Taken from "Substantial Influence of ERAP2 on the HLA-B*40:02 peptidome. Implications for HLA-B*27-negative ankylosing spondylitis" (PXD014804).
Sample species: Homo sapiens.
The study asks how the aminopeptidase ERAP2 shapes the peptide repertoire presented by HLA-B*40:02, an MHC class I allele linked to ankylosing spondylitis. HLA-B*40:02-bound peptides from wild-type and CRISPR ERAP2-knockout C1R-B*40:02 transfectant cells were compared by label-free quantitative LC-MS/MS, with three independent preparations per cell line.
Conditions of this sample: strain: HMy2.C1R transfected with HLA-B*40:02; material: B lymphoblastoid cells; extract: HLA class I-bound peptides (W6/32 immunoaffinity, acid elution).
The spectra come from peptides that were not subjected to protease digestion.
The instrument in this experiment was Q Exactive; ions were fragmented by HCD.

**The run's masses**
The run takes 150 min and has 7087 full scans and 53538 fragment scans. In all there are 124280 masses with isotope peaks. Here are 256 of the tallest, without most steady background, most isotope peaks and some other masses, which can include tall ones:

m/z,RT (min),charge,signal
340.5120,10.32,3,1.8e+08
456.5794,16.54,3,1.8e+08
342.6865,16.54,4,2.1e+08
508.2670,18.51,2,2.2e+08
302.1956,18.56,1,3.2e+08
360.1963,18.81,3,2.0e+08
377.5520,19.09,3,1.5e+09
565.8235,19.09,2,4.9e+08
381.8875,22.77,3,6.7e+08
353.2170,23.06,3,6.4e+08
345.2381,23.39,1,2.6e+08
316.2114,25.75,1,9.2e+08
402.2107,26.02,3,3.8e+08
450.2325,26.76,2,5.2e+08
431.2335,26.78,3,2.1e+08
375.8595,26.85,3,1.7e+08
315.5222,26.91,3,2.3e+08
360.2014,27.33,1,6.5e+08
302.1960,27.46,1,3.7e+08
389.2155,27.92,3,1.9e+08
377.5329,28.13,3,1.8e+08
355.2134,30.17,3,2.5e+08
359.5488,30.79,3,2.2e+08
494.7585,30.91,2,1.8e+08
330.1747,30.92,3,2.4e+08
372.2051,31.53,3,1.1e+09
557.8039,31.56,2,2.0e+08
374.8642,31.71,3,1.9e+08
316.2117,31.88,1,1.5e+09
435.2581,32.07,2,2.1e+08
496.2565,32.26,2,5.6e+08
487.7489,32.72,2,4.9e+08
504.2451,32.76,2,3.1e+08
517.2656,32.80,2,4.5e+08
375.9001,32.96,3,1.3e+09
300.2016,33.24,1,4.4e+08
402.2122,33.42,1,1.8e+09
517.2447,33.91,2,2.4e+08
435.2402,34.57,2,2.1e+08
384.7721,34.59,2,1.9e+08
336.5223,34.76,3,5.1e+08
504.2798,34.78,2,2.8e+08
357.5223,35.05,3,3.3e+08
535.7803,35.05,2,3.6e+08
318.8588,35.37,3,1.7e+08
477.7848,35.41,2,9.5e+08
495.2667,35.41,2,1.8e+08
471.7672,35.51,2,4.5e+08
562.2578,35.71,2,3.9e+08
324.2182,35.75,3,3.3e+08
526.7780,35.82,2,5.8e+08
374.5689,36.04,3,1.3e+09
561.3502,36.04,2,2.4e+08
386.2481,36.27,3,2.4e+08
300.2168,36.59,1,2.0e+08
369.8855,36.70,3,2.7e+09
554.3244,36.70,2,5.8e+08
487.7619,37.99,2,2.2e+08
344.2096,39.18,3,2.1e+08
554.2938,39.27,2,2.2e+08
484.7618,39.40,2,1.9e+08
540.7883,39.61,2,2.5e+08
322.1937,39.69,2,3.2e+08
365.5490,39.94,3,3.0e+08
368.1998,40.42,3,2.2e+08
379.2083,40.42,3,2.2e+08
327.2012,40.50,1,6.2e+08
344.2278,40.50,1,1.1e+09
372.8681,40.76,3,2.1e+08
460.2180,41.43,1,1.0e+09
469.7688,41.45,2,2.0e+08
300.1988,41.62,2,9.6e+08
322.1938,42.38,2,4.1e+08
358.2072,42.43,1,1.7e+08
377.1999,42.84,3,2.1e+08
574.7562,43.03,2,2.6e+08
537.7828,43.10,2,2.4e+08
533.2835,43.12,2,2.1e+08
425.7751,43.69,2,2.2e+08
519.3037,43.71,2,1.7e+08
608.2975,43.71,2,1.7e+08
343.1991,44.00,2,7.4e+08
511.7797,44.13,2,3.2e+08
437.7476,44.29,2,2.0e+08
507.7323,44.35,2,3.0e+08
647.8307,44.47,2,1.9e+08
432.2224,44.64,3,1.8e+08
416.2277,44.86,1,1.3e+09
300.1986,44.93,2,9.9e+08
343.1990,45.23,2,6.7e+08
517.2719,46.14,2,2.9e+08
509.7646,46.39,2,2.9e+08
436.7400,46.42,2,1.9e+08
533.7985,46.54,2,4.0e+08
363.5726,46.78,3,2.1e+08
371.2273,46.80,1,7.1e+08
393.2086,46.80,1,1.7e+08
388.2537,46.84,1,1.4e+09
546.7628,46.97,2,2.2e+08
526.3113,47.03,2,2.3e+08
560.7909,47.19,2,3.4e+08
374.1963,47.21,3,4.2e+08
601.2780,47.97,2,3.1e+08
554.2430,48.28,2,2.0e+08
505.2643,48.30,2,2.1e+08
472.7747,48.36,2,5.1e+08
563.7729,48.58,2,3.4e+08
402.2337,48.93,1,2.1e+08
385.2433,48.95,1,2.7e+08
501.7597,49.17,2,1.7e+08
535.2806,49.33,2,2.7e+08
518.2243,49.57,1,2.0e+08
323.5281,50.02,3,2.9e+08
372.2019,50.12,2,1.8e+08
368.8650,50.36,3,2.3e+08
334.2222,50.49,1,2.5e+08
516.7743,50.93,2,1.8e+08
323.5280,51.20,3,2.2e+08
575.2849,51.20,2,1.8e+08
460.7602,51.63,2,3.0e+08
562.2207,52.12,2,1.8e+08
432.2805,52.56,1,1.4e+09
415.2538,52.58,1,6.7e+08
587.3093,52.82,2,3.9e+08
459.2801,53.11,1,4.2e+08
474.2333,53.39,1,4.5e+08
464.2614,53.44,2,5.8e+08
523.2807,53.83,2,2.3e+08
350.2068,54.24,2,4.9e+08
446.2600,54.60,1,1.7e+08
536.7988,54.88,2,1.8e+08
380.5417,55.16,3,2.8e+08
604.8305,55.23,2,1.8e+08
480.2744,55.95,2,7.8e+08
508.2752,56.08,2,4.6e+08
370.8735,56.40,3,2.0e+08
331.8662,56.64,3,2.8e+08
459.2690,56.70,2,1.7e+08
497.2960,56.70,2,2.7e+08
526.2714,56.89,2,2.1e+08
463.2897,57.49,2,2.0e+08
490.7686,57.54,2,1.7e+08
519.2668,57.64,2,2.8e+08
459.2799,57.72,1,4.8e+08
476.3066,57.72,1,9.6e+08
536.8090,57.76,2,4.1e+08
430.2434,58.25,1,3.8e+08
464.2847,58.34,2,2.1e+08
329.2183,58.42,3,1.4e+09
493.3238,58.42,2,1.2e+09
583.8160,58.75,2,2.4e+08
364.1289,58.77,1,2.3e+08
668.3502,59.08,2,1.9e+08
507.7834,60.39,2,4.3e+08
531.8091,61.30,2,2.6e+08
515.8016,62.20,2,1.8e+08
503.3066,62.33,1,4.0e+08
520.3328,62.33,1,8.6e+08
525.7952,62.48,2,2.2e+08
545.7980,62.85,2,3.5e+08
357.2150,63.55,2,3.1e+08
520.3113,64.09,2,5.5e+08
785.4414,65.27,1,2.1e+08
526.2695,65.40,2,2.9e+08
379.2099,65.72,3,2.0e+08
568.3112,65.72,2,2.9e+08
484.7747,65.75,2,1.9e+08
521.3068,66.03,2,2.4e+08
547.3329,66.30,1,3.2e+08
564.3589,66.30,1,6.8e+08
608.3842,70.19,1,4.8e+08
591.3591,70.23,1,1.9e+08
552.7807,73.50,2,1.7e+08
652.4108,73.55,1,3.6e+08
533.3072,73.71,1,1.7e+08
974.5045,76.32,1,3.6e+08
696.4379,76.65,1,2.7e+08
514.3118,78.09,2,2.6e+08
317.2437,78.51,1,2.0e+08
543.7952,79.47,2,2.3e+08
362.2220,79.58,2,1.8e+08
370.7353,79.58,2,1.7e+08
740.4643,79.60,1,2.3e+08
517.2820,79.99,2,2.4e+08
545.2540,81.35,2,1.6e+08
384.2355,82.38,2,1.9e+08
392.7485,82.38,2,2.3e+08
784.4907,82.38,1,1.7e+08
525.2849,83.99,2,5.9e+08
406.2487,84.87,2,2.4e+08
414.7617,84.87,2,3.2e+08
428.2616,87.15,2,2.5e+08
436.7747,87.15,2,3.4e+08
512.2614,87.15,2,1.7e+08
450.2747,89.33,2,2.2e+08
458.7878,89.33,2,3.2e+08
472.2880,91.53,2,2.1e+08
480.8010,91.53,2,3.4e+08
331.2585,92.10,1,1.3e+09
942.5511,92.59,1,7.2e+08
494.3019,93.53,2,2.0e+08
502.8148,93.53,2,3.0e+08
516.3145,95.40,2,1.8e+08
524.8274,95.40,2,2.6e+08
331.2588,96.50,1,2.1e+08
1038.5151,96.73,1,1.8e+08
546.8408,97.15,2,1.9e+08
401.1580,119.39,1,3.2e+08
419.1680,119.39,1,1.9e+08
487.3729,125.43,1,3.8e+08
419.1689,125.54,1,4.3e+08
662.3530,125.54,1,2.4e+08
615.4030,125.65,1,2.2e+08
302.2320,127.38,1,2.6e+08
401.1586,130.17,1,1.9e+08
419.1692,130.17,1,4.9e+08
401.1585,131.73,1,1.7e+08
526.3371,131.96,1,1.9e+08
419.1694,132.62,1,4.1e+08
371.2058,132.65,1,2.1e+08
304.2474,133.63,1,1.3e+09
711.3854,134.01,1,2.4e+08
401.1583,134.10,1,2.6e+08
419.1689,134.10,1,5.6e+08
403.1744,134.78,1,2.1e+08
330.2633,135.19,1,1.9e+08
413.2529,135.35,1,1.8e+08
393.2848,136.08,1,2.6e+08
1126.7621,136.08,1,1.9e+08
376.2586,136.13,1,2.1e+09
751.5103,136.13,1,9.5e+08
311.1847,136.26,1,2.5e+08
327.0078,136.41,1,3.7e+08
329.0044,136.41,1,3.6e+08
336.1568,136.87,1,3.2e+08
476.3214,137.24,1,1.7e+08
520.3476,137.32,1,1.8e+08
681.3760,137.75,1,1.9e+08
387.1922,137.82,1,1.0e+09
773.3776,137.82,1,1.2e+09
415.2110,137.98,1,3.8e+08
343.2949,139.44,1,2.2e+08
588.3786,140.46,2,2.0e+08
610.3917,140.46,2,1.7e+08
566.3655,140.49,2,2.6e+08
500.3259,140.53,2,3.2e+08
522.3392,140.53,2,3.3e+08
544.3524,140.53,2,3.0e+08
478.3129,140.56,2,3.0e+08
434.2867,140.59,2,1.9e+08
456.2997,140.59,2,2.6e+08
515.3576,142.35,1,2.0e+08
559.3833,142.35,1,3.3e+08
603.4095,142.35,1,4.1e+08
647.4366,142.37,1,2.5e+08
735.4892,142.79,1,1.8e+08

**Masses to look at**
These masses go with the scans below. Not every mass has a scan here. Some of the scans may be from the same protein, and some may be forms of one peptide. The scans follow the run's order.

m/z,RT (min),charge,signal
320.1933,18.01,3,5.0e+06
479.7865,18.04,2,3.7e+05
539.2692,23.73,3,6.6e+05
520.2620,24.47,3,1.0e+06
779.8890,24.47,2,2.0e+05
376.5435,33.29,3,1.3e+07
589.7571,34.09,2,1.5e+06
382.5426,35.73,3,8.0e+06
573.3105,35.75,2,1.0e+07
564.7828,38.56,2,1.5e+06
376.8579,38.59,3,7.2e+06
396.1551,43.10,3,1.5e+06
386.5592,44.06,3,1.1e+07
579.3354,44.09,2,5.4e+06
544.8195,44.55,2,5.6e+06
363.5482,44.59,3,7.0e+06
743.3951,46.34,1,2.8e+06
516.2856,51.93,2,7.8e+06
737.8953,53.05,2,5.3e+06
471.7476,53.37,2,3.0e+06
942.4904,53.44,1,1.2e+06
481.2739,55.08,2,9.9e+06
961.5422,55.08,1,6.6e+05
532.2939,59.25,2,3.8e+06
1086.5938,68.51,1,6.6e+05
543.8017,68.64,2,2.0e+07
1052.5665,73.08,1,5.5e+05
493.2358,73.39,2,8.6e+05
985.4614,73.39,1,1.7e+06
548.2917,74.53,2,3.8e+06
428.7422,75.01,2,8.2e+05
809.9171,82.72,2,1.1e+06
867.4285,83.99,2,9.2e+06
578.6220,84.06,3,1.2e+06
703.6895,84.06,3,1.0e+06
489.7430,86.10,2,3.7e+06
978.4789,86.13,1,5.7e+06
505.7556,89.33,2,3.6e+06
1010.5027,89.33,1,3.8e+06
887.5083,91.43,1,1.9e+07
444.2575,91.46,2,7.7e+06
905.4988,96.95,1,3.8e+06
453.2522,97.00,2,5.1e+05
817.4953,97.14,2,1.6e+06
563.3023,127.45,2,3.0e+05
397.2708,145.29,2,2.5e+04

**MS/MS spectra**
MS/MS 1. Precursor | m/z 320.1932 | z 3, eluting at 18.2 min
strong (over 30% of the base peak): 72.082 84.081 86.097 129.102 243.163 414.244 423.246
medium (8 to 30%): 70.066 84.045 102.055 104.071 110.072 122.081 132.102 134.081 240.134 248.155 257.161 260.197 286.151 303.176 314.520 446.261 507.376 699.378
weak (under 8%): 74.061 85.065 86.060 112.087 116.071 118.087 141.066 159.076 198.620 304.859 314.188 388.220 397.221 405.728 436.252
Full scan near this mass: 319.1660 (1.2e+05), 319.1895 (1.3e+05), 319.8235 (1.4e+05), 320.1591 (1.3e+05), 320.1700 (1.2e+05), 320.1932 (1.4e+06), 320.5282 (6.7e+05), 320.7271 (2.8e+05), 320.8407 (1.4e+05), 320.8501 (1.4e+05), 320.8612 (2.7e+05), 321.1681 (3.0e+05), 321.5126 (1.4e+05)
Peptide: REKVGEKL - 0.98
Protein: Autophagy-related protein 101 (ATG101, Q9BSB4)
Fragment assignments: L/I immonium at 86.097; V immonium at 72.082; b3 at 414.244; K-NH3 immonium at 84.081; y4 at 446.261; y2 at 260.197; p-NH3+++ at 314.520; b4++ at 257.161; y1 at 132.102; b2 at 286.151; E immonium at 102.055; b4-H2O++ at 248.155; E-H2O immonium at 84.045; b6 at 699.378; b3-NH3 at 397.221; b3-H2O++ at 198.620; R-NH3 immonium at 112.087; b7-NH3++ at 405.728; p-H2O+++ at 314.188

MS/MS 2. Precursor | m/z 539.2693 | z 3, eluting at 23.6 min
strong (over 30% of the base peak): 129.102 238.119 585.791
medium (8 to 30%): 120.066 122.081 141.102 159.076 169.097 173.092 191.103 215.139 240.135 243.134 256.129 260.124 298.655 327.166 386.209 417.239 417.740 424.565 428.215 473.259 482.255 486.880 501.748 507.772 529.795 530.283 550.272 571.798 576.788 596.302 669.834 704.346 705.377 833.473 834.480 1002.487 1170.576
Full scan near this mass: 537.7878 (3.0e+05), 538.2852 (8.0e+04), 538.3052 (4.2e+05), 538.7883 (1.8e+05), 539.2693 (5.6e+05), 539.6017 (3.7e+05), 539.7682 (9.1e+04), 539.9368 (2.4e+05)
Peptide: GDKADKASASAPAPASAT - 0.90
Protein: Integral membrane protein 2C (ITM2C, Q9NQX7)
Fragment assignments: b13++ at 585.791; internal-SAP-H2O at 238.119; y1 at 120.066; y2-H2O at 173.092; b11 at 1002.487; b13 at 1170.576; internal-SAP at 256.129; internal-APA at 240.135; b16-H2O++ at 704.346; y2 at 191.103; y3-H2O at 260.124; b13-H2O++ at 576.788; b11++ at 501.748; y5-H2O at 428.215; b15++ at 669.834; b12++ at 550.272; internal-ASAP at 327.166; y7-H2O at 596.302

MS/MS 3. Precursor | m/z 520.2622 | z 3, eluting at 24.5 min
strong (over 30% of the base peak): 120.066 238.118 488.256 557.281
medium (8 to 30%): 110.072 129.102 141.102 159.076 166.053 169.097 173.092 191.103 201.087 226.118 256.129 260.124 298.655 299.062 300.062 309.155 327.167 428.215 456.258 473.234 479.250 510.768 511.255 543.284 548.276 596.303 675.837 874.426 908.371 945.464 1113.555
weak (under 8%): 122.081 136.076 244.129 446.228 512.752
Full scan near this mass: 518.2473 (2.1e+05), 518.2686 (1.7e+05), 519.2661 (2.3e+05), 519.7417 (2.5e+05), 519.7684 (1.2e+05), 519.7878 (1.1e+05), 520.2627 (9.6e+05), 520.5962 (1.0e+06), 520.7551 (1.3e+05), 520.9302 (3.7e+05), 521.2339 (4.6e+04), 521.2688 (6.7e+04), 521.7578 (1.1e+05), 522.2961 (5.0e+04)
Compared with scan 2, the neutral mass is about 57.02 Da lighter. The peaks in common include that scan's y1 and y2. Shifted by that mass, divided by the ion's charge: that scan's b11 to 945.464 (b10 here), b11++ to 473.234 (b10++ here), b13 to 1113.555 (b12 here), b13++ to 557.281 (b12++ here).
Peptide: DKADKASASAPAPASAT - 0.90
Protein: Integral membrane protein 2C (ITM2C, Q9NQX7)
Fragment assignments: b12++ at 557.281; internal-SAP-H2O at 238.118; y1 at 120.066; y2-H2O at 173.092; internal-AP at 169.097; b10 at 945.464; b12 at 1113.555; internal-SAP at 256.129; internal-AS at 159.076; internal-AP-CO at 141.102; y3-H2O at 260.124; y2 at 191.103; y5-H2O at 428.215; b12-H2O++ at 548.276; b15-H2O++ at 675.837; y7-H2O at 596.303; b10++ at 473.234; b2-H2O at 226.118; b9 at 874.426; internal-ASAP at 327.167; b2 at 244.129; b11-H2O++ at 512.752; y5 at 446.228

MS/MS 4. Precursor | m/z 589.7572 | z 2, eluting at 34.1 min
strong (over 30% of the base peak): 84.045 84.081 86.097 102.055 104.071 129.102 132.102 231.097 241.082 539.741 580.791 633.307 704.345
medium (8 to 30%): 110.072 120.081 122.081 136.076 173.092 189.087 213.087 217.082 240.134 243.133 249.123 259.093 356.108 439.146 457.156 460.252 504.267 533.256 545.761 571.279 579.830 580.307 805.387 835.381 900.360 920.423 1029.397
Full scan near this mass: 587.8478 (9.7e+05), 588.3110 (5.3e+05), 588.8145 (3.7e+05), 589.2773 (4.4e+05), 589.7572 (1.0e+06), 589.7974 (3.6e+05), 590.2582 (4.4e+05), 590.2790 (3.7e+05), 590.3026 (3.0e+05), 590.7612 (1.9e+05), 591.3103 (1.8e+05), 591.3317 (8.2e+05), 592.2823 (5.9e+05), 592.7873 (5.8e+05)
Peptide: EEDTAEKDEL - 0.99
Protein: Endoplasmic reticulum chaperone BiP (HSPA5, P11021)
Fragment assignments: L/I immonium at 86.097; y1 at 132.102; b2-H2O at 241.082; y6 at 704.345; a2 at 231.097; K-NH3 immonium at 84.081; a1 at 102.055; y5 at 633.307; E-H2O immonium at 84.045; internal-DT at 217.082; internal-DT-CO at 189.087; y4 at 504.267; y8 at 920.423; y2-H2O at 243.133; b4-H2O at 457.156; b8-H2O at 900.360; b9-H2O at 1029.397; b2 at 259.093; b3-H2O at 356.108; internal-TA at 173.092; y7 at 805.387

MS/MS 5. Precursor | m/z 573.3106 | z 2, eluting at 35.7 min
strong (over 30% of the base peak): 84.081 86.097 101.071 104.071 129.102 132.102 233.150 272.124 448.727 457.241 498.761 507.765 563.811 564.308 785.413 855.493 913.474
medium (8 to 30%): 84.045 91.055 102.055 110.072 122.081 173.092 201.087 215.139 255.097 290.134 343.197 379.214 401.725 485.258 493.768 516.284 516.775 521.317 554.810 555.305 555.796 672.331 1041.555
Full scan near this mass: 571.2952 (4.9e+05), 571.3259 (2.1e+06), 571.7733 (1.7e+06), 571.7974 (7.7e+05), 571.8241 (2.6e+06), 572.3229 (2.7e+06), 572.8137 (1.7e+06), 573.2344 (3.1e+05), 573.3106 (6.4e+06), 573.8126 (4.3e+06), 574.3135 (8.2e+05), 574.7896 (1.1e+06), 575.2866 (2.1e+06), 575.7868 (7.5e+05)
Peptide: KEREEIQTL - 0.99
Protein: Centrosomal P4.1-associated protein (CPAP, Q9HC77)
Fragment assignments: L/I immonium at 86.097; y2 at 233.150; b7 at 913.474; p-H2O++ at 564.308; b7++ at 457.241; b8++ at 507.765; b7-NH3++ at 448.727; b6 at 785.413; K-NH3 immonium at 84.081; b8-H2O++ at 498.761; y1 at 132.102; Q immonium at 101.071; b5 at 672.331; E-H2O immonium at 84.045; y3-H2O at 343.197; y2-H2O at 215.139; E immonium at 102.055

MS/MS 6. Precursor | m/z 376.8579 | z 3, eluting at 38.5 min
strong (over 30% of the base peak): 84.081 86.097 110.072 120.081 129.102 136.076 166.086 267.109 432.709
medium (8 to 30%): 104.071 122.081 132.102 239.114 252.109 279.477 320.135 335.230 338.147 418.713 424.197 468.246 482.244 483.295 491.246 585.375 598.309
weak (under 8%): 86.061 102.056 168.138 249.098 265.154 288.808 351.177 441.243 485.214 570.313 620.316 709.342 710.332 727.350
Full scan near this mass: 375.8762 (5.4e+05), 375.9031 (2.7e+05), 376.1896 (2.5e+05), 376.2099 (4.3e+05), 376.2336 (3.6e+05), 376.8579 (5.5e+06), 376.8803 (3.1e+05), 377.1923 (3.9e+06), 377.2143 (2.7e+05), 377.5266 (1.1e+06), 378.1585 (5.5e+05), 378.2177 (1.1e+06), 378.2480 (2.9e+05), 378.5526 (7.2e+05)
Peptide: HEAFKNHVF - 0.99
Protein: Serine/threonine-protein kinase SMG1 (SMG1, Q96Q15)
Fragment assignments: F immonium at 120.081; H immonium at 110.072; b7++ at 432.709; y1 at 166.086; b2 at 267.109; K-NH3 immonium at 84.081; b3 at 338.147; b8++ at 482.244; b3-H2O at 320.135; a2 at 239.114; internal-NH at 252.109; b7-NH3++ at 424.197; b2-H2O at 249.098; E immonium at 102.056; y2 at 265.154; b6 at 727.350; internal-NHV at 351.177; b6-H2O at 709.342; b6-NH3 at 710.332; b4 at 485.214

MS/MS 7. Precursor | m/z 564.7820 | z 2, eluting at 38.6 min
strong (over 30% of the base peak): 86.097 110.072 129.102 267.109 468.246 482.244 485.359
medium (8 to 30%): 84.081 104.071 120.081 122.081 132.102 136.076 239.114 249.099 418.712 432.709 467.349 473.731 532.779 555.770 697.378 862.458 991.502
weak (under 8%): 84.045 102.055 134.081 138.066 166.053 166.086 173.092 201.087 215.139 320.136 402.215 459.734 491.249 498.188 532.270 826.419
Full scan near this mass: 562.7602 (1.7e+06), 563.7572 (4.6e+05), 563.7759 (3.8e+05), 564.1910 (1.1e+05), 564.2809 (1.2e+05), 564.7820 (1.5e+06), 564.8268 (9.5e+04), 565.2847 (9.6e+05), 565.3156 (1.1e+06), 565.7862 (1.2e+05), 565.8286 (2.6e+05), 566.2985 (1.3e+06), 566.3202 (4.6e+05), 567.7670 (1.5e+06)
The same neutral mass as scan 6, at another charge and at about the same time. The peaks in common include that scan's b2, b7++, b8++ and y1.
Peptide: HEAFKNHVF - 0.99
Protein: Serine/threonine-protein kinase SMG1 (SMG1, Q96Q15)
Fragment assignments: H immonium at 110.072; b8++ at 482.244; b2 at 267.109; K-NH3 immonium at 84.081; b7++ at 432.709; y7 at 862.458; a2 at 239.114; b8-NH3++ at 473.731; b2-H2O at 249.099; F immonium at 120.081; y8 at 991.502; internal-EA at 201.087; E immonium at 102.055; internal-EA-CO at 173.092; b3-H2O at 320.136; E-H2O immonium at 84.045; y1 at 166.086; y3 at 402.215

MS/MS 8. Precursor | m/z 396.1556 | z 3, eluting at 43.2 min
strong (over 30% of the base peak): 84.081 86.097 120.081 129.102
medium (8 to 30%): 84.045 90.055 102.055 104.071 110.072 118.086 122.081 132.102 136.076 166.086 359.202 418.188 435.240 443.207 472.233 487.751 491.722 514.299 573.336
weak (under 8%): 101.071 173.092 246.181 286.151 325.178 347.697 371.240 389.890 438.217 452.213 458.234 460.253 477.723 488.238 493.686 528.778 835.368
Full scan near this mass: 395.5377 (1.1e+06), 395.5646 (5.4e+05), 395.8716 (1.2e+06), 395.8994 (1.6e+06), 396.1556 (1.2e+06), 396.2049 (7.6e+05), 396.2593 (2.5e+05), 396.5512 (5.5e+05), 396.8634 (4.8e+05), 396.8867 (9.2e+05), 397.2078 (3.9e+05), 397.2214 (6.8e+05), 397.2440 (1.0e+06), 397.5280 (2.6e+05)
Peptide: no reliable match

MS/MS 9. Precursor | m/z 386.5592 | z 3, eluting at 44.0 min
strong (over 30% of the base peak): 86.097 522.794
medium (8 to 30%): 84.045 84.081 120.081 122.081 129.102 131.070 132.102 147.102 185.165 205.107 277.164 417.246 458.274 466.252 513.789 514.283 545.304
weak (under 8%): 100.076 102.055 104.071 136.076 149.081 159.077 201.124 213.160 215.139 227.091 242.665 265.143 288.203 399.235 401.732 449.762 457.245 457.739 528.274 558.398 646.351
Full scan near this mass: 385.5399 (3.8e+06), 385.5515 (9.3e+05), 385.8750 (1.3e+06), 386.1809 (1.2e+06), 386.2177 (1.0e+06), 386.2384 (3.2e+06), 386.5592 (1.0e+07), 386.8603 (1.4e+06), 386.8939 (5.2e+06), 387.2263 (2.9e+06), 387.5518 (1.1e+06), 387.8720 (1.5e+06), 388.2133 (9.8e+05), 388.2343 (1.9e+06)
Peptide: LERLTQERI - 0.99
Protein: von Hippel-Lindau disease tumor suppressor (VHL, P40337)
Fragment assignments: L/I immonium at 86.097; y8++ at 522.794; y8-NH3++ at 514.283; y7++ at 458.274; b8++ at 513.789; y4 at 545.304; y3 at 417.246; y1 at 132.102; E-H2O immonium at 84.045; a2 at 215.139; E immonium at 102.055; b3 at 399.235; y4-NH3 at 528.274; y7-NH3++ at 449.762; y5 at 646.351; y2 at 288.203

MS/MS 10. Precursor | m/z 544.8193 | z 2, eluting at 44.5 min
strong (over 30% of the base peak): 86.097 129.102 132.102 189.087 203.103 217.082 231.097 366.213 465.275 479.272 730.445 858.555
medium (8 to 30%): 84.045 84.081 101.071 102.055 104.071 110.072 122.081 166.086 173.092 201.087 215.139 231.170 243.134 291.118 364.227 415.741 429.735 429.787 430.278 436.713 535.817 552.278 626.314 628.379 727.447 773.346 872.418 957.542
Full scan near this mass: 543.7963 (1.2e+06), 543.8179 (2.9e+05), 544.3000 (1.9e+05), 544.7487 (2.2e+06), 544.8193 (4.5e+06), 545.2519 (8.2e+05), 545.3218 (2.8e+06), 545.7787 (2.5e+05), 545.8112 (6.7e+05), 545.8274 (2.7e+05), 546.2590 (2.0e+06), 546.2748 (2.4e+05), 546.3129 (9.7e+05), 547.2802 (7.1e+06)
Peptide: TEKTRELVL - 0.99
Protein: TBC1 domain family member 9 (TBC1D9, Q6ZT07)
Fragment assignments: L/I immonium at 86.097; b8++ at 479.272; a2 at 203.103; b2 at 231.097; y1 at 132.102; y6 at 730.445; K-NH3 immonium at 84.081; y2 at 231.170; p-H2O++ at 535.817; internal-EL at 243.134; b8 at 957.542; b7++ at 429.735; E-H2O immonium at 84.045; E immonium at 102.055; internal-EL-CO at 215.139

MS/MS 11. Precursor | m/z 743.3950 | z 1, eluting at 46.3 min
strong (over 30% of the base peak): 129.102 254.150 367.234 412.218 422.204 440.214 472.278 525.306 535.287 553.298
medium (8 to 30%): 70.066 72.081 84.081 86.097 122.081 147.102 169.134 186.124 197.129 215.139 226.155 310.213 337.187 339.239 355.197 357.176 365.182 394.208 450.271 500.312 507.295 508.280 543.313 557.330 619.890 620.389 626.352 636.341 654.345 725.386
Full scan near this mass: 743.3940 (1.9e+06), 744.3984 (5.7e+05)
Peptide: GEGPVITA - 0.99
Protein: Lon protease homolog, mitochondrial (LONP1, P36776)
Fragment assignments: b6 at 553.298; a6 at 525.306; b5 at 440.214; b6-H2O at 535.287; internal-GPV at 254.150; a5 at 412.218; b5-H2O at 422.204; internal-GPVI at 367.234; L/I immonium at 86.097; b7 at 654.345; P immonium at 70.066; V immonium at 72.081; internal-PVI at 310.213; y6 at 557.330; p-H2O at 725.386; a7 at 626.352; y5 at 500.312; b7-H2O at 636.341

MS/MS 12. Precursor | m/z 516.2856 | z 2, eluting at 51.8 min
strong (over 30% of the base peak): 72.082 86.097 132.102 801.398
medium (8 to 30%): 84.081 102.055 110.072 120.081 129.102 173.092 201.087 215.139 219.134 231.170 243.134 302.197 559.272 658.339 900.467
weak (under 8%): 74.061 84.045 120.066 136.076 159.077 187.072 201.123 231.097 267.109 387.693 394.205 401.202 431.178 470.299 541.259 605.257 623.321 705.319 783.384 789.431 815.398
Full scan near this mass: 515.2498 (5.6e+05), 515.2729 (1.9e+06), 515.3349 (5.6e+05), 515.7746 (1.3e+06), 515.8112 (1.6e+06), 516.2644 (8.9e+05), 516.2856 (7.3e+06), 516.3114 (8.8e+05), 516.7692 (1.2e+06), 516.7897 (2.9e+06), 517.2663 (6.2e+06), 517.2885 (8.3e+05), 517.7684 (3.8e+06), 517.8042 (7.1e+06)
Peptide: IEKVDSEVL - 0.99
Protein: MMS19 nucleotide excision repair protein homolog (MMS19, Q96T76)
Fragment assignments: L/I immonium at 86.097; V immonium at 72.082; y1 at 132.102; b7 at 801.398; b2 at 243.134; K-NH3 immonium at 84.081; y2 at 231.170; E immonium at 102.055; b8 at 900.467; a2 at 215.139; b7-H2O at 783.384; b7++ at 401.202; y7 at 789.431; E-H2O immonium at 84.045; internal-VDSE at 431.178; b4 at 470.299

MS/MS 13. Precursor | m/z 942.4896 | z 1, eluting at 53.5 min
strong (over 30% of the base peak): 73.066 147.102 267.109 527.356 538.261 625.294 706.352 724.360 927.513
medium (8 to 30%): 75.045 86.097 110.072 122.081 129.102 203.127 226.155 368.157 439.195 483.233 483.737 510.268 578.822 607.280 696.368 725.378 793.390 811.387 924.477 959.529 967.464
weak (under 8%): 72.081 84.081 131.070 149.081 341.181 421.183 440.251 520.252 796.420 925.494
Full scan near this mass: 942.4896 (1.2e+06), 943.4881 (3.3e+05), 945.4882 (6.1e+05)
Peptide: HETAVSVSL - 0.99
Protein: Phospholipid-transporting ATPase IF (ATP11B, Q9Y2G3)
Fragment assignments: b5 at 538.261; b7-H2O at 706.352; b7 at 724.360; b6 at 625.294; b2 at 267.109; b4 at 439.195; b6-H2O at 607.280; H immonium at 110.072; b8 at 811.387; p-H2O at 924.477; a5 at 510.268; b3 at 368.157; L/I immonium at 86.097; a7 at 696.368; b8-H2O at 793.390; b4-H2O at 421.183; b5-H2O at 520.252; V immonium at 72.081

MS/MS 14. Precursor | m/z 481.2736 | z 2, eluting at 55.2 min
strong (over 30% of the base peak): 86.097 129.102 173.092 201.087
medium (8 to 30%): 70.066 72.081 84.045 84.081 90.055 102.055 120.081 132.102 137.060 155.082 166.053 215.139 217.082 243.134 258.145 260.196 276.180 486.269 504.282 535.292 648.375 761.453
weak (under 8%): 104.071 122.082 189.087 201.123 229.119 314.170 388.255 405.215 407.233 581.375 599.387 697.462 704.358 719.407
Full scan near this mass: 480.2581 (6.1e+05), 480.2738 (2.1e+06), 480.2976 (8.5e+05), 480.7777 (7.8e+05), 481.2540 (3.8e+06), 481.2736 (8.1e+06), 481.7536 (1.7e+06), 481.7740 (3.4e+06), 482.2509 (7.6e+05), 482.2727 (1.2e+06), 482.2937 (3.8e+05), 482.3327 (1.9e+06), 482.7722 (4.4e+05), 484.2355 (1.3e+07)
Peptide: AEILM(ox)QKL - 0.99
Protein: E3 ubiquitin-protein ligase TRIP12 (TRIP12, Q14669)
Fragment assignments: L/I immonium at 86.097; b2 at 201.087; a2 at 173.092; y5 at 648.375; y6 at 761.453; E immonium at 102.055; K-NH3 immonium at 84.081; y1 at 132.102; y4 at 535.292; internal-EI-CO at 215.139; internal-EI at 243.134; E-H2O immonium at 84.045; y2 at 260.196; b3 at 314.170; y6-CH4SO at 697.462; y3 at 388.255

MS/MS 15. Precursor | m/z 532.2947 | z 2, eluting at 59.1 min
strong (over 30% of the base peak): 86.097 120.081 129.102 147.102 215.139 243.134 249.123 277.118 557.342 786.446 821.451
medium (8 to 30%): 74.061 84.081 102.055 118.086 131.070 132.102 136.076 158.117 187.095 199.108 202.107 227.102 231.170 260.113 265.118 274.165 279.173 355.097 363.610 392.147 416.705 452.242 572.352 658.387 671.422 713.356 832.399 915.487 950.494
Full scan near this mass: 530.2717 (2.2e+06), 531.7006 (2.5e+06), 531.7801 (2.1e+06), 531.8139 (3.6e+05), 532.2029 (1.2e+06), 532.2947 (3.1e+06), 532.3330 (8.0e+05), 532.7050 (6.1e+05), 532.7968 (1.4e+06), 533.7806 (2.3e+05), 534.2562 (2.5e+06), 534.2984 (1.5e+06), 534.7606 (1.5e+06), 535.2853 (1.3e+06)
Peptide: LEYTPTARL - 0.95
Protein: Glycogen synthase kinase-3 beta (GSK3B, P49841)
Fragment assignments: L/I immonium at 86.097; y7 at 821.451; y5 at 557.342; a2 at 215.139; b2 at 243.134; y6 at 658.387; Y immonium at 136.076; y1 at 132.102; E immonium at 102.055; T immonium at 74.061; y5++ at 279.173; y8 at 950.494
Likely also present: FEDVGRQVL, 2+, precursor 531.78. Ions: y2 at 231.170; b2 at 277.118; b3 at 392.147; y5 at 572.352; y6 at 671.422; y7 at 786.446; b7 at 832.399; y8 at 915.487

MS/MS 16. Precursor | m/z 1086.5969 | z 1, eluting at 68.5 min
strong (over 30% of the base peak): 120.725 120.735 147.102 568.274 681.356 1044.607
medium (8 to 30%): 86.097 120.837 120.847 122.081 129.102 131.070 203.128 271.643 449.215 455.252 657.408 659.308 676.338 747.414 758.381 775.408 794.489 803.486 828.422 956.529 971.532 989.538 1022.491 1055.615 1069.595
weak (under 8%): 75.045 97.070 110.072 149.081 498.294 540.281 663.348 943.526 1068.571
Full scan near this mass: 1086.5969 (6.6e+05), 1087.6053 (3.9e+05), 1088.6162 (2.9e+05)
Peptide: YERINVPVP - 0.99
Protein: Integral membrane protein 2C (ITM2C, Q9NQX7)
Fragment assignments: b8 at 971.532; b6 at 775.408; b6-NH3 at 758.381; y7 at 794.489; a6 at 747.414; L/I immonium at 86.097; b5 at 676.338; b3 at 449.215

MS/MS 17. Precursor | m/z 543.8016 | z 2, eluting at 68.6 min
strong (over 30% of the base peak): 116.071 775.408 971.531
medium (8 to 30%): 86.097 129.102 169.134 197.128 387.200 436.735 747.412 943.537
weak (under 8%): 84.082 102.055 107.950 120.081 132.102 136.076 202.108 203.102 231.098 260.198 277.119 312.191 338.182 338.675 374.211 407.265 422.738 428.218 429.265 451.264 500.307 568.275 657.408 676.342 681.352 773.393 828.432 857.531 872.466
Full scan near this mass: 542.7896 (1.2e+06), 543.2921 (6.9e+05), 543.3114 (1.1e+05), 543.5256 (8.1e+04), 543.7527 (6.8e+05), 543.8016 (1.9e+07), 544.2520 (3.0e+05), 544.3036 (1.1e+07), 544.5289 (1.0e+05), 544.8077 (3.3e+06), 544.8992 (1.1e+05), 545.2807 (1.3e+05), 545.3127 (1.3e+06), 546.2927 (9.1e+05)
The same neutral mass as scan 16, at another charge and at about the same time. Recurring here: that scan's b5, b6 and b8.
Peptide: YERINVPVP - 0.99
Protein: Integral membrane protein 2C (ITM2C, Q9NQX7)
Fragment assignments: y1 at 116.071; b8 at 971.531; b6 at 775.408; a8 at 943.537; b7++ at 436.735; y2-H2O at 197.128; a6 at 747.412; L/I immonium at 86.097; b5 at 676.342; Y immonium at 136.076; y3 at 312.191; b7-NH3++ at 428.218; b7 at 872.466; b5++ at 338.675; E immonium at 102.055
Likely also present: TETVHIFKL, 2+, precursor 544.31. Ions: y1 at 132.102; b2 at 231.098; y2 at 260.198; y3 at 407.265; b5 at 568.275; y5 at 657.408; b6 at 681.352; y7 at 857.531

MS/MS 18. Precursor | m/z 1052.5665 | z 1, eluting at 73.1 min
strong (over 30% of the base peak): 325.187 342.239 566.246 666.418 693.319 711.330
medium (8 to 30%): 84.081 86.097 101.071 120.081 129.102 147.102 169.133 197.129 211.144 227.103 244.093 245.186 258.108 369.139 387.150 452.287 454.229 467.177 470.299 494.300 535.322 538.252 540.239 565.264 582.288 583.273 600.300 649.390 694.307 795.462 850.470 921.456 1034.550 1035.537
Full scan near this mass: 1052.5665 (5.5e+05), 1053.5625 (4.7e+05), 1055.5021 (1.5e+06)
Peptide: QEEPVQPLL - 0.99
Protein: Probable RNA polymerase II nuclear localization protein SLC7A6OS (SLC7A6OS, Q96CW6)
Fragment assignments: internal-PVQ at 325.187; b6 at 711.330; y6 at 666.418; y3 at 342.239; b5-NH3 at 566.246; b6-H2O at 693.319; p-H2O at 1034.550; b3 at 387.150; y4 at 470.299; internal-PV-CO at 169.133; b5 at 583.273; L/I immonium at 86.097; y4-H2O at 452.287; b4-NH3 at 467.177; b6-NH3 at 694.307; p-NH3 at 1035.537; y2 at 245.186; b5-H2O at 565.264; b2 at 258.108; internal-PV at 197.129; internal-EPVQ at 454.229; internal-PL at 211.144; internal-PVQPL at 535.322; y6-NH3 at 649.390; a1 at 101.071; internal-EP at 227.103; y7 at 795.462

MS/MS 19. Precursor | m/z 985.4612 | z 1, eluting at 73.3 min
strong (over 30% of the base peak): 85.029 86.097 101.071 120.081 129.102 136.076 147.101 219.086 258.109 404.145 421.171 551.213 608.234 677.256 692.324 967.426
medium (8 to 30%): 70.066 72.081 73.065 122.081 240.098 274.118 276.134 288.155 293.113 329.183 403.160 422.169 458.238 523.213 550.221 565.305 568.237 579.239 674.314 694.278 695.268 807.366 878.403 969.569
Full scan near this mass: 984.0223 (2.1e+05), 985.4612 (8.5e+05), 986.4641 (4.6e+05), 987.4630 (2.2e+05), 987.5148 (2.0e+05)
Peptide: QEYFGSLAA - 0.90
Protein: Inosine triphosphate pyrophosphatase (ITPA, Q9BY32)
Fragment assignments: L/I immonium at 86.097; F immonium at 120.081; b3 at 421.171; b2 at 258.109; Y immonium at 136.076; b4-NH3 at 551.213; b5-NH3 at 608.234; a1 at 101.071; b6-H2O at 694.278; b7-H2O at 807.366; internal-GSLA at 329.183; b6-NH3 at 695.268; b8-H2O at 878.403; b4 at 568.237; y6 at 565.305; internal-EY at 293.113; b4-H2O at 550.221

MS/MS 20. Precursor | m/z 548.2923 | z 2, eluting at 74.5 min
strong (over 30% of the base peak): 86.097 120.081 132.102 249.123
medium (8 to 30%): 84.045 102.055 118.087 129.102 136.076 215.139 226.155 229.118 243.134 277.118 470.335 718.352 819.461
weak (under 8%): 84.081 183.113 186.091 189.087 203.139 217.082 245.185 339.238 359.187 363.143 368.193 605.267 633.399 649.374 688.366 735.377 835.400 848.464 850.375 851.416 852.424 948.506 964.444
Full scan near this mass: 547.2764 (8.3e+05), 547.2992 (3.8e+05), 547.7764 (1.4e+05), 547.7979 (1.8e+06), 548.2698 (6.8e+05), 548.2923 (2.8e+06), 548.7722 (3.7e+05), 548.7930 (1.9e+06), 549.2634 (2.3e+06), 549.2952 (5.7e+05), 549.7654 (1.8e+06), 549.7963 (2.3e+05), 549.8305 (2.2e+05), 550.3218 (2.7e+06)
Peptide: FEGEYPKLL - 0.99
Protein: Conserved oligomeric Golgi complex subunit 5 (COG5, Q9UP83)
Fragment assignments: L/I immonium at 86.097; F immonium at 120.081; a2 at 249.123; y1 at 132.102; internal-PK at 226.155; b2 at 277.118; E immonium at 102.055; y7 at 819.461; y4 at 470.335; Y immonium at 136.076; E-H2O immonium at 84.045; y5 at 633.399; K-NH3 immonium at 84.081; y8 at 948.506; y2 at 245.185; internal-PKL at 339.238

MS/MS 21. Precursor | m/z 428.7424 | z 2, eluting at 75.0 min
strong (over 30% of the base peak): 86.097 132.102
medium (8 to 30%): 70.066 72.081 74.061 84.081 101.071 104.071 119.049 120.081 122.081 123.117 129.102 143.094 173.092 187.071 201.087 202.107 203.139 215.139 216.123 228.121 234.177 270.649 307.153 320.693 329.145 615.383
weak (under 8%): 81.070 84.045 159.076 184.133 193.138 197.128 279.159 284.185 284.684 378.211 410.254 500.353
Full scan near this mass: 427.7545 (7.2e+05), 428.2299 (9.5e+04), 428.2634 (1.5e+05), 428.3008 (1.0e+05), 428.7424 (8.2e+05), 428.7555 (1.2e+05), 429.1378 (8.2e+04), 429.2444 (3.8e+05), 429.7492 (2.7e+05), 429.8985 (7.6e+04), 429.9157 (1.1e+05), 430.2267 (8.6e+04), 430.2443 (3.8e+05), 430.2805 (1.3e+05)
Peptide: GEGPVITAL - 0.60
Protein: Lon protease homolog, mitochondrial (LONP1, P36776), if the peptide is right
Fragment assignments: L/I immonium at 86.097; y1 at 132.102; V immonium at 72.081; P immonium at 70.066; y2 at 203.139; T immonium at 74.061; b2 at 187.071; a2 at 159.076; E-H2O immonium at 84.045

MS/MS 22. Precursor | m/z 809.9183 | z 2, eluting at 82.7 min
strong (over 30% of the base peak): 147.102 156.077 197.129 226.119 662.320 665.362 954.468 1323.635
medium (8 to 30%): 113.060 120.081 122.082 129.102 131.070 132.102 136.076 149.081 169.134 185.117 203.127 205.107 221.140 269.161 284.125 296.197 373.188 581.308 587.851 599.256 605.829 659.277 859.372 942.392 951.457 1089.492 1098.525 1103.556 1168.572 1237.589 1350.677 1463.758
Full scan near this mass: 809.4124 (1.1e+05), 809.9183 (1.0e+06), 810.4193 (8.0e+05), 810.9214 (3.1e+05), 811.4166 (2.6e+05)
Peptide: VPVPQFGGGDPADIIH - 0.98
Protein: Integral membrane protein 2C (ITM2C, Q9NQX7)
Fragment assignments: y1 at 156.077; y13++ at 662.320; y6 at 665.362; b2 at 197.129; y13 at 1323.635; b10 at 954.468; internal-PQ at 226.119; y2 at 269.161; y11 at 1098.525; y10 at 951.457; b13 at 1237.589; F immonium at 120.081; b3 at 296.197; b15 at 1463.758; a2 at 169.134; internal-DPA at 284.125; b14 at 1350.677; internal-PQF at 373.188

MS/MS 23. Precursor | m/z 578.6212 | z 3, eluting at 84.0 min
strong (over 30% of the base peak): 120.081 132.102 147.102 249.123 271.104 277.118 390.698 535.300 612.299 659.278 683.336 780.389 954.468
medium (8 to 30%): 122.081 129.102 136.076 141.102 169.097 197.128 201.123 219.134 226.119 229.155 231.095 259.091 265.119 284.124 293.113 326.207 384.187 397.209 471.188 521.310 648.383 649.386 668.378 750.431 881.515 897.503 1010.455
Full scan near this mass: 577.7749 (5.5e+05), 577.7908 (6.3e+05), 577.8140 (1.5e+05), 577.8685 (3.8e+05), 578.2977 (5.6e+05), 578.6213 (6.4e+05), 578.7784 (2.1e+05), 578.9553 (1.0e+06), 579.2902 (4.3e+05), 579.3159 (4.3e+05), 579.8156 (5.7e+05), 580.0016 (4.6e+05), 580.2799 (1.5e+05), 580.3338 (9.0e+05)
Relative to scan 22, the neutral mass is about 115.02 Da heavier. Recurring here: scan 22's b2 and b10. Shifted by that mass: that scan's y1 to 271.104 (y2 here), y2 to 384.187 (y3 here), y6 to 780.389 (y7 here).
Peptide: VPVPQFGGGDPADIIHD - 0.99
Protein: Integral membrane protein 2C (ITM2C, Q9NQX7)
Fragment assignments: F immonium at 120.081; y7++ at 390.698; b10 at 954.468; y2 at 271.104; y7 at 780.389; y5 at 612.299; y6 at 683.336; b5 at 521.310; internal-PADI at 397.209; internal-PQ at 226.119; b2 at 197.128; y3 at 384.187; internal-PA-CO at 141.102; internal-DPA at 284.124; internal-PA at 169.097; b6 at 668.378

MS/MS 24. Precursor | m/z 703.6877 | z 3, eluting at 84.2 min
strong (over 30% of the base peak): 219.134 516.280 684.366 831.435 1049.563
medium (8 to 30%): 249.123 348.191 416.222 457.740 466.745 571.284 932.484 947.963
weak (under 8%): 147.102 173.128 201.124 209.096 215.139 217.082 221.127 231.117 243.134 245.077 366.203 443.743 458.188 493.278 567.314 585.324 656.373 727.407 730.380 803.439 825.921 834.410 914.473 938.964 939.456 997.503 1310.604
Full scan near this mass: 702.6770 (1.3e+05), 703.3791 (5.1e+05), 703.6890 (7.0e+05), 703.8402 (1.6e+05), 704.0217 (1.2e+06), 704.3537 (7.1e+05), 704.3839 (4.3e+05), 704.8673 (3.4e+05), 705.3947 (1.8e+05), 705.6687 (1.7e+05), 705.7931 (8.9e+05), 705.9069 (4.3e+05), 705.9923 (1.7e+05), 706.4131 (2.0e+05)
Peptide: EDVKIYLDENYERINVP - 0.90
Protein: Integral membrane protein 2C (ITM2C, Q9NQX7)
Fragment assignments: b15++ at 947.963; b2 at 245.077; b5 at 585.324; b15-NH3++ at 939.456; b5-H2O at 567.314; y2 at 215.139; b6-H2O at 730.380; y6 at 727.407; a2 at 217.082; b15-H2O++ at 938.964; b16++ at 997.503

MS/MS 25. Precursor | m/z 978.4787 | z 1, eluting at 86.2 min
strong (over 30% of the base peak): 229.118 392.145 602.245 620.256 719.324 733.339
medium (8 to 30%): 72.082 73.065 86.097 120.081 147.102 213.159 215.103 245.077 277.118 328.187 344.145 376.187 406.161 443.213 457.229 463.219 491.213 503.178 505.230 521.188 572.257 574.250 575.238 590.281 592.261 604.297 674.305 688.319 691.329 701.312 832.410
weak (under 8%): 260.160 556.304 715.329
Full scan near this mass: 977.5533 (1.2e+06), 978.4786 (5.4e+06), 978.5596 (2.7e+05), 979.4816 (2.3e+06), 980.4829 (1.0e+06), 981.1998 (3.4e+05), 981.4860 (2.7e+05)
Peptide: VEFEDVLGA - 0.99
Protein: Heterogeneous nuclear ribonucleoprotein L (HNRNPL, P14866)
Fragment assignments: b5 at 620.256; b6 at 719.324; internal-FED at 392.145; b5-H2O at 602.245; b2 at 229.118; internal-FEDV at 491.213; internal-EFED at 521.188; a6 at 691.329; internal-EF at 277.118; b3 at 376.187; internal-EDV at 344.145; internal-DVL at 328.187; b4 at 505.230; a5 at 592.261; L/I immonium at 86.097; V immonium at 72.082; internal-EFE at 406.161; F immonium at 120.081; internal-EDVL at 457.229; b7 at 832.410; internal-VL at 213.159; internal-DV at 215.103; b6-H2O at 701.312; internal-ED at 245.077; y3 at 260.160

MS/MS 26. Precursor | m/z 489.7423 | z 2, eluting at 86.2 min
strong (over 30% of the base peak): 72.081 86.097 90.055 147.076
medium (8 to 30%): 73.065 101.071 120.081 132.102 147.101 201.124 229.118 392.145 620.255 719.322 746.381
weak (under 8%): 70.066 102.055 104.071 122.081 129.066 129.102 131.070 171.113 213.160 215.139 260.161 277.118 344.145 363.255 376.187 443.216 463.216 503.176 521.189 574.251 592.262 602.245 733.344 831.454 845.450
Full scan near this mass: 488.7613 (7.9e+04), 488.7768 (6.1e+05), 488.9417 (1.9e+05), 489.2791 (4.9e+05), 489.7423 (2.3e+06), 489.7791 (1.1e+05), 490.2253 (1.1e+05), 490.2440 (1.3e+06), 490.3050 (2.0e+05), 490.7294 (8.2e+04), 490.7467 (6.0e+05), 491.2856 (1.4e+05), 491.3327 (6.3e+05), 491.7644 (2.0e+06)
The same neutral mass as scan 25, at another charge and at about the same time. Shared peaks include that scan's b2, b3, b5, b6 and y3.
Peptide: VEFEDVLGA - 0.99
Protein: Heterogeneous nuclear ribonucleoprotein L (HNRNPL, P14866)
Fragment assignments: L/I immonium at 86.097; y2 at 147.076; V immonium at 72.081; y1 at 90.055; b5 at 620.255; F immonium at 120.081; b2 at 229.118; internal-FED at 392.145; a2 at 201.124; b6 at 719.322; internal-EF at 277.118; y3 at 260.161; internal-LG at 171.113; b5-H2O at 602.245; internal-EFED at 521.189; y2-H2O at 129.066; E immonium at 102.055; internal-VL at 213.160; b3 at 376.187; internal-EDV at 344.145; a5 at 592.262

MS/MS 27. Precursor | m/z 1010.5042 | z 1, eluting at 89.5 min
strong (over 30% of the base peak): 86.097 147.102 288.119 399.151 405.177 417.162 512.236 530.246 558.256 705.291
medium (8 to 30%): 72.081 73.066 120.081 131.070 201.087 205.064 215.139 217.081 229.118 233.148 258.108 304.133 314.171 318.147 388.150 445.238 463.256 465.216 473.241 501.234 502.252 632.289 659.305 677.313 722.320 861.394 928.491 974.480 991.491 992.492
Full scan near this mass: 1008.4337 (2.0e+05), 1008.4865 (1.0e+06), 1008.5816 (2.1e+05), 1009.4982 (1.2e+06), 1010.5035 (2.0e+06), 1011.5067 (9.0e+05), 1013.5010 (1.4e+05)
Peptide: SEAEIFTTL - 0.99
Protein: Fibronectin type-III domain-containing protein 3A (FNDC3A, Q9Y2H6)
Fragment assignments: b4 at 417.162; b5 at 530.246; L/I immonium at 86.097; b4-H2O at 399.151; b5-H2O at 512.236; b3 at 288.119; internal-AEI at 314.171; F immonium at 120.081; a5 at 502.252; b6 at 677.313; internal-EA at 201.087; y2 at 233.148; p-H2O at 992.492; b6-H2O at 659.305; b2 at 217.081; b8-H2O at 861.394; y4-H2O at 463.256; y2-H2O at 215.139

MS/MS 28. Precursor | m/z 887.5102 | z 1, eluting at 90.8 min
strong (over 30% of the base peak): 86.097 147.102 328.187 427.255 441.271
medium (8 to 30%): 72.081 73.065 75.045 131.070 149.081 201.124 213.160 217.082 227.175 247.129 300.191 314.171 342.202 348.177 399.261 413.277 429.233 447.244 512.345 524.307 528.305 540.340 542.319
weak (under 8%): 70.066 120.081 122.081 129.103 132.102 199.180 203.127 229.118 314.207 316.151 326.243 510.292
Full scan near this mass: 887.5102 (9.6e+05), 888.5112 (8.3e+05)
Peptide: VDIIVTDL - 0.98
Protein: tRNA (guanine(6)-N(2))-methyltransferase THUMP3 (THUMPD3, Q9BV44)
Fragment assignments: b3 at 328.187; b4 at 441.271; L/I immonium at 86.097; a4 at 413.277; b5 at 540.340; internal-DII at 342.202; y4-H2O at 429.233; V immonium at 72.081; internal-VT at 201.124; internal-IV at 213.160; a3 at 300.191; internal-II at 227.175; y2 at 247.129; y3 at 348.177; y5-H2O at 542.319; a5 at 512.345; internal-TD at 217.082; y4 at 447.244; y2-H2O at 229.118; internal-VTD at 316.151; internal-II-CO at 199.180; y1 at 132.102; internal-IIV at 326.243; internal-IVT at 314.207

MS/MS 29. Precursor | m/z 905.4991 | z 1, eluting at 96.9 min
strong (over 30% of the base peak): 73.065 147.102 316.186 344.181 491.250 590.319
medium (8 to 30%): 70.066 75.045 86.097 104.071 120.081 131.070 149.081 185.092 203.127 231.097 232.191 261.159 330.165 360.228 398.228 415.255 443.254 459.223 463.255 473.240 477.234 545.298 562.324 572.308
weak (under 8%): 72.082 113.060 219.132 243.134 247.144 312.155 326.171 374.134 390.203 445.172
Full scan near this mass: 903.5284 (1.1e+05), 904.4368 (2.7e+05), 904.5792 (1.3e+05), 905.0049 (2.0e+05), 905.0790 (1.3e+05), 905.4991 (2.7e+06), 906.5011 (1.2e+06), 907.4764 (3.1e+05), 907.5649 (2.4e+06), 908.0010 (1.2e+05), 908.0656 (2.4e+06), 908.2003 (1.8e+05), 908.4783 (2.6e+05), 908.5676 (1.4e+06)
Peptide: TELFVPSL - 0.99
Protein: von Hippel-Lindau disease tumor suppressor (VHL, P40337)
Fragment assignments: y3 at 316.186; b4 at 491.250; b3 at 344.181; b5 at 590.319; b5-H2O at 572.308; a4 at 463.255; y5 at 562.324; b2 at 231.097; y4 at 415.255; b4-H2O at 473.240; internal-LF at 261.159; F immonium at 120.081; internal-PS at 185.092; L/I immonium at 86.097; P immonium at 70.066; internal-LFV at 360.228; V immonium at 72.082; internal-ELF at 390.203; internal-EL at 243.134; internal-FV at 247.144; y2 at 219.132

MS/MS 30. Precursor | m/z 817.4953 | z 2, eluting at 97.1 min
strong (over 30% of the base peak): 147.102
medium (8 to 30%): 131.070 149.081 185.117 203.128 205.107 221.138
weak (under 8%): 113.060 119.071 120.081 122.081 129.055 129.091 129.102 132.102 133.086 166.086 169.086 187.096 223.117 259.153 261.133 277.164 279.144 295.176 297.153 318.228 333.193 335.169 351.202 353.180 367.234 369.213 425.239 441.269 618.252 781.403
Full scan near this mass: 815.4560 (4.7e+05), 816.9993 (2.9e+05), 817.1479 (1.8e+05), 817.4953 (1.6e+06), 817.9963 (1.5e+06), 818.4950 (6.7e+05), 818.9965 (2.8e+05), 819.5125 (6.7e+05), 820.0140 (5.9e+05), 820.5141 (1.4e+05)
Peptide: not identified

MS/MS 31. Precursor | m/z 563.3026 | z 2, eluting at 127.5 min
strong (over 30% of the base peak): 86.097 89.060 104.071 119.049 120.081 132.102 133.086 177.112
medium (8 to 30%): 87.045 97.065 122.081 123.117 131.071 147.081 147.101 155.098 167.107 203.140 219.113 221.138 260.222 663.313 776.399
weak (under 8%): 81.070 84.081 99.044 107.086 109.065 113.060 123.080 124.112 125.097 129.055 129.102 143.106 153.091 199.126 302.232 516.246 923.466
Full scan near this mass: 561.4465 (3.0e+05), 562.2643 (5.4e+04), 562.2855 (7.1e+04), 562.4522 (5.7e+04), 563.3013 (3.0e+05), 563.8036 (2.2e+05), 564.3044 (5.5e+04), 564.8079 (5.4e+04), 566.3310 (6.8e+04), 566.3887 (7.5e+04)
Peptide: (pyro)-QEKFFIFAL - 0.99
Protein: E3 SUMO-protein ligase PIAS2 (PIAS2, O75928)
Fragment assignments: L/I immonium at 86.097; F immonium at 120.081; y1 at 132.102; b6 at 776.399; y2 at 203.140; b5 at 663.313; K-NH3 immonium at 84.081; b4 at 516.246; b7 at 923.466

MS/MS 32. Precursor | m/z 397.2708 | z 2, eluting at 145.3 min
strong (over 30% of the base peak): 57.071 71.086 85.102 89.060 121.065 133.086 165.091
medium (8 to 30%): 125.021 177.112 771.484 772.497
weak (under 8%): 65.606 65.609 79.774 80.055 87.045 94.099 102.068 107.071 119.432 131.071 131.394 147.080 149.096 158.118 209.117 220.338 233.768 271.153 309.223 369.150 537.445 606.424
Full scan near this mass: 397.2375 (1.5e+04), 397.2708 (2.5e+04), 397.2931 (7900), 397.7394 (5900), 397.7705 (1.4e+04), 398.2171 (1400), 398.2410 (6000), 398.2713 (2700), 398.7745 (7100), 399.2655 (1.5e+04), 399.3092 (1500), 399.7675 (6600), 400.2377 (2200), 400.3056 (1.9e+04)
Peptide: unassigned

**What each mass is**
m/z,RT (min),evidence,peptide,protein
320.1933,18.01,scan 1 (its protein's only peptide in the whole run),REKVGEKL,ATG101 (rests on one peptide)
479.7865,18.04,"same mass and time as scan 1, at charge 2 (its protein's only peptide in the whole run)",REKVGEKL,ATG101 (rests on one peptide)
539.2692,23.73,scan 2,GDKADKASASAPAPASAT,ITM2C
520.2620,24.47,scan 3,DKADKASASAPAPASAT,ITM2C
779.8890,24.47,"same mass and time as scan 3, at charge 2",DKADKASASAPAPASAT,ITM2C
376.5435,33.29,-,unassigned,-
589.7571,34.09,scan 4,EEDTAEKDEL,HSPA5
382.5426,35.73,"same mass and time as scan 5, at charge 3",KEREEIQTL,CPAP
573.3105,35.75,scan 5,KEREEIQTL,CPAP
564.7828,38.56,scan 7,HEAFKNHVF,SMG1
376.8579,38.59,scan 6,HEAFKNHVF,SMG1
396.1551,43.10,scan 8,unassigned,-
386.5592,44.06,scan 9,LERLTQERI,VHL
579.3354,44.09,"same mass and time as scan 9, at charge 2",LERLTQERI,VHL
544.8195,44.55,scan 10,TEKTRELVL,TBC1D9
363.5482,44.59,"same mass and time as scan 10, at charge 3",TEKTRELVL,TBC1D9
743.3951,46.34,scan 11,GEGPVITA,LONP1
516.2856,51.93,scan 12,IEKVDSEVL,MMS19
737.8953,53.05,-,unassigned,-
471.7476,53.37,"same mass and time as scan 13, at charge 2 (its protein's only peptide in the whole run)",HETAVSVSL,ATP11B (rests on one peptide)
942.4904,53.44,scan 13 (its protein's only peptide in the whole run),HETAVSVSL,ATP11B (rests on one peptide)
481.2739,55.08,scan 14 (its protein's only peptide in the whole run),AEILM(ox)QKL,TRIP12 (rests on one peptide)
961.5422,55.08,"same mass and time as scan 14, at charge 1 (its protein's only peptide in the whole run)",AEILM(ox)QKL,TRIP12 (rests on one peptide)
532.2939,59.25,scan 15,LEYTPTARL,GSK3B
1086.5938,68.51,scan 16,YERINVPVP,ITM2C
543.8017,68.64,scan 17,YERINVPVP,ITM2C
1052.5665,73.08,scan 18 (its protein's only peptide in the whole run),QEEPVQPLL,SLC7A6OS (rests on one peptide)
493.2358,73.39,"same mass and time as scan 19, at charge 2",QEYFGSLAA,ITPA
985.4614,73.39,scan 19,QEYFGSLAA,ITPA
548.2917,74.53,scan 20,FEGEYPKLL,COG5
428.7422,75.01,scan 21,GEGPVITAL (uncertain),"LONP1, if the peptide is right"
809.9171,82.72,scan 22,VPVPQFGGGDPADIIH,ITM2C
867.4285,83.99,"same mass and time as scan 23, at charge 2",VPVPQFGGGDPADIIHD,ITM2C
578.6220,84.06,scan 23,VPVPQFGGGDPADIIHD,ITM2C
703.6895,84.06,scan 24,EDVKIYLDENYERINVP,ITM2C
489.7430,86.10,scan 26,VEFEDVLGA,HNRNPL
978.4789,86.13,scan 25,VEFEDVLGA,HNRNPL
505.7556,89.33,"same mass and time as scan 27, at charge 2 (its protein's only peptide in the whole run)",SEAEIFTTL,FNDC3A (rests on one peptide)
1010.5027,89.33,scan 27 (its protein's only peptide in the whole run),SEAEIFTTL,FNDC3A (rests on one peptide)
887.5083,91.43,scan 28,VDIIVTDL,THUMPD3
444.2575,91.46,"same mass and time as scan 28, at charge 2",VDIIVTDL,THUMPD3
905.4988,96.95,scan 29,TELFVPSL,VHL
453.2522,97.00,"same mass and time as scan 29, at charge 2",TELFVPSL,VHL
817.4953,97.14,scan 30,unassigned,-
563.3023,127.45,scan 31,(pyro)-QEKFFIFAL,PIAS2
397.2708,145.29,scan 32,unassigned,-

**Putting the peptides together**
- Scans 2, 3, 16, 17, 22, 23 and 24: 6 peptides of Integral membrane protein 2C (ITM2C, Q9NQX7). These scans cover residues 15-32 and 116-147 of its 267 residues.
- Scans 9 and 29: 2 peptides of von Hippel-Lindau disease tumor suppressor (VHL, P40337). These scans cover residues 133-140 and 198-206 of its 213 residues.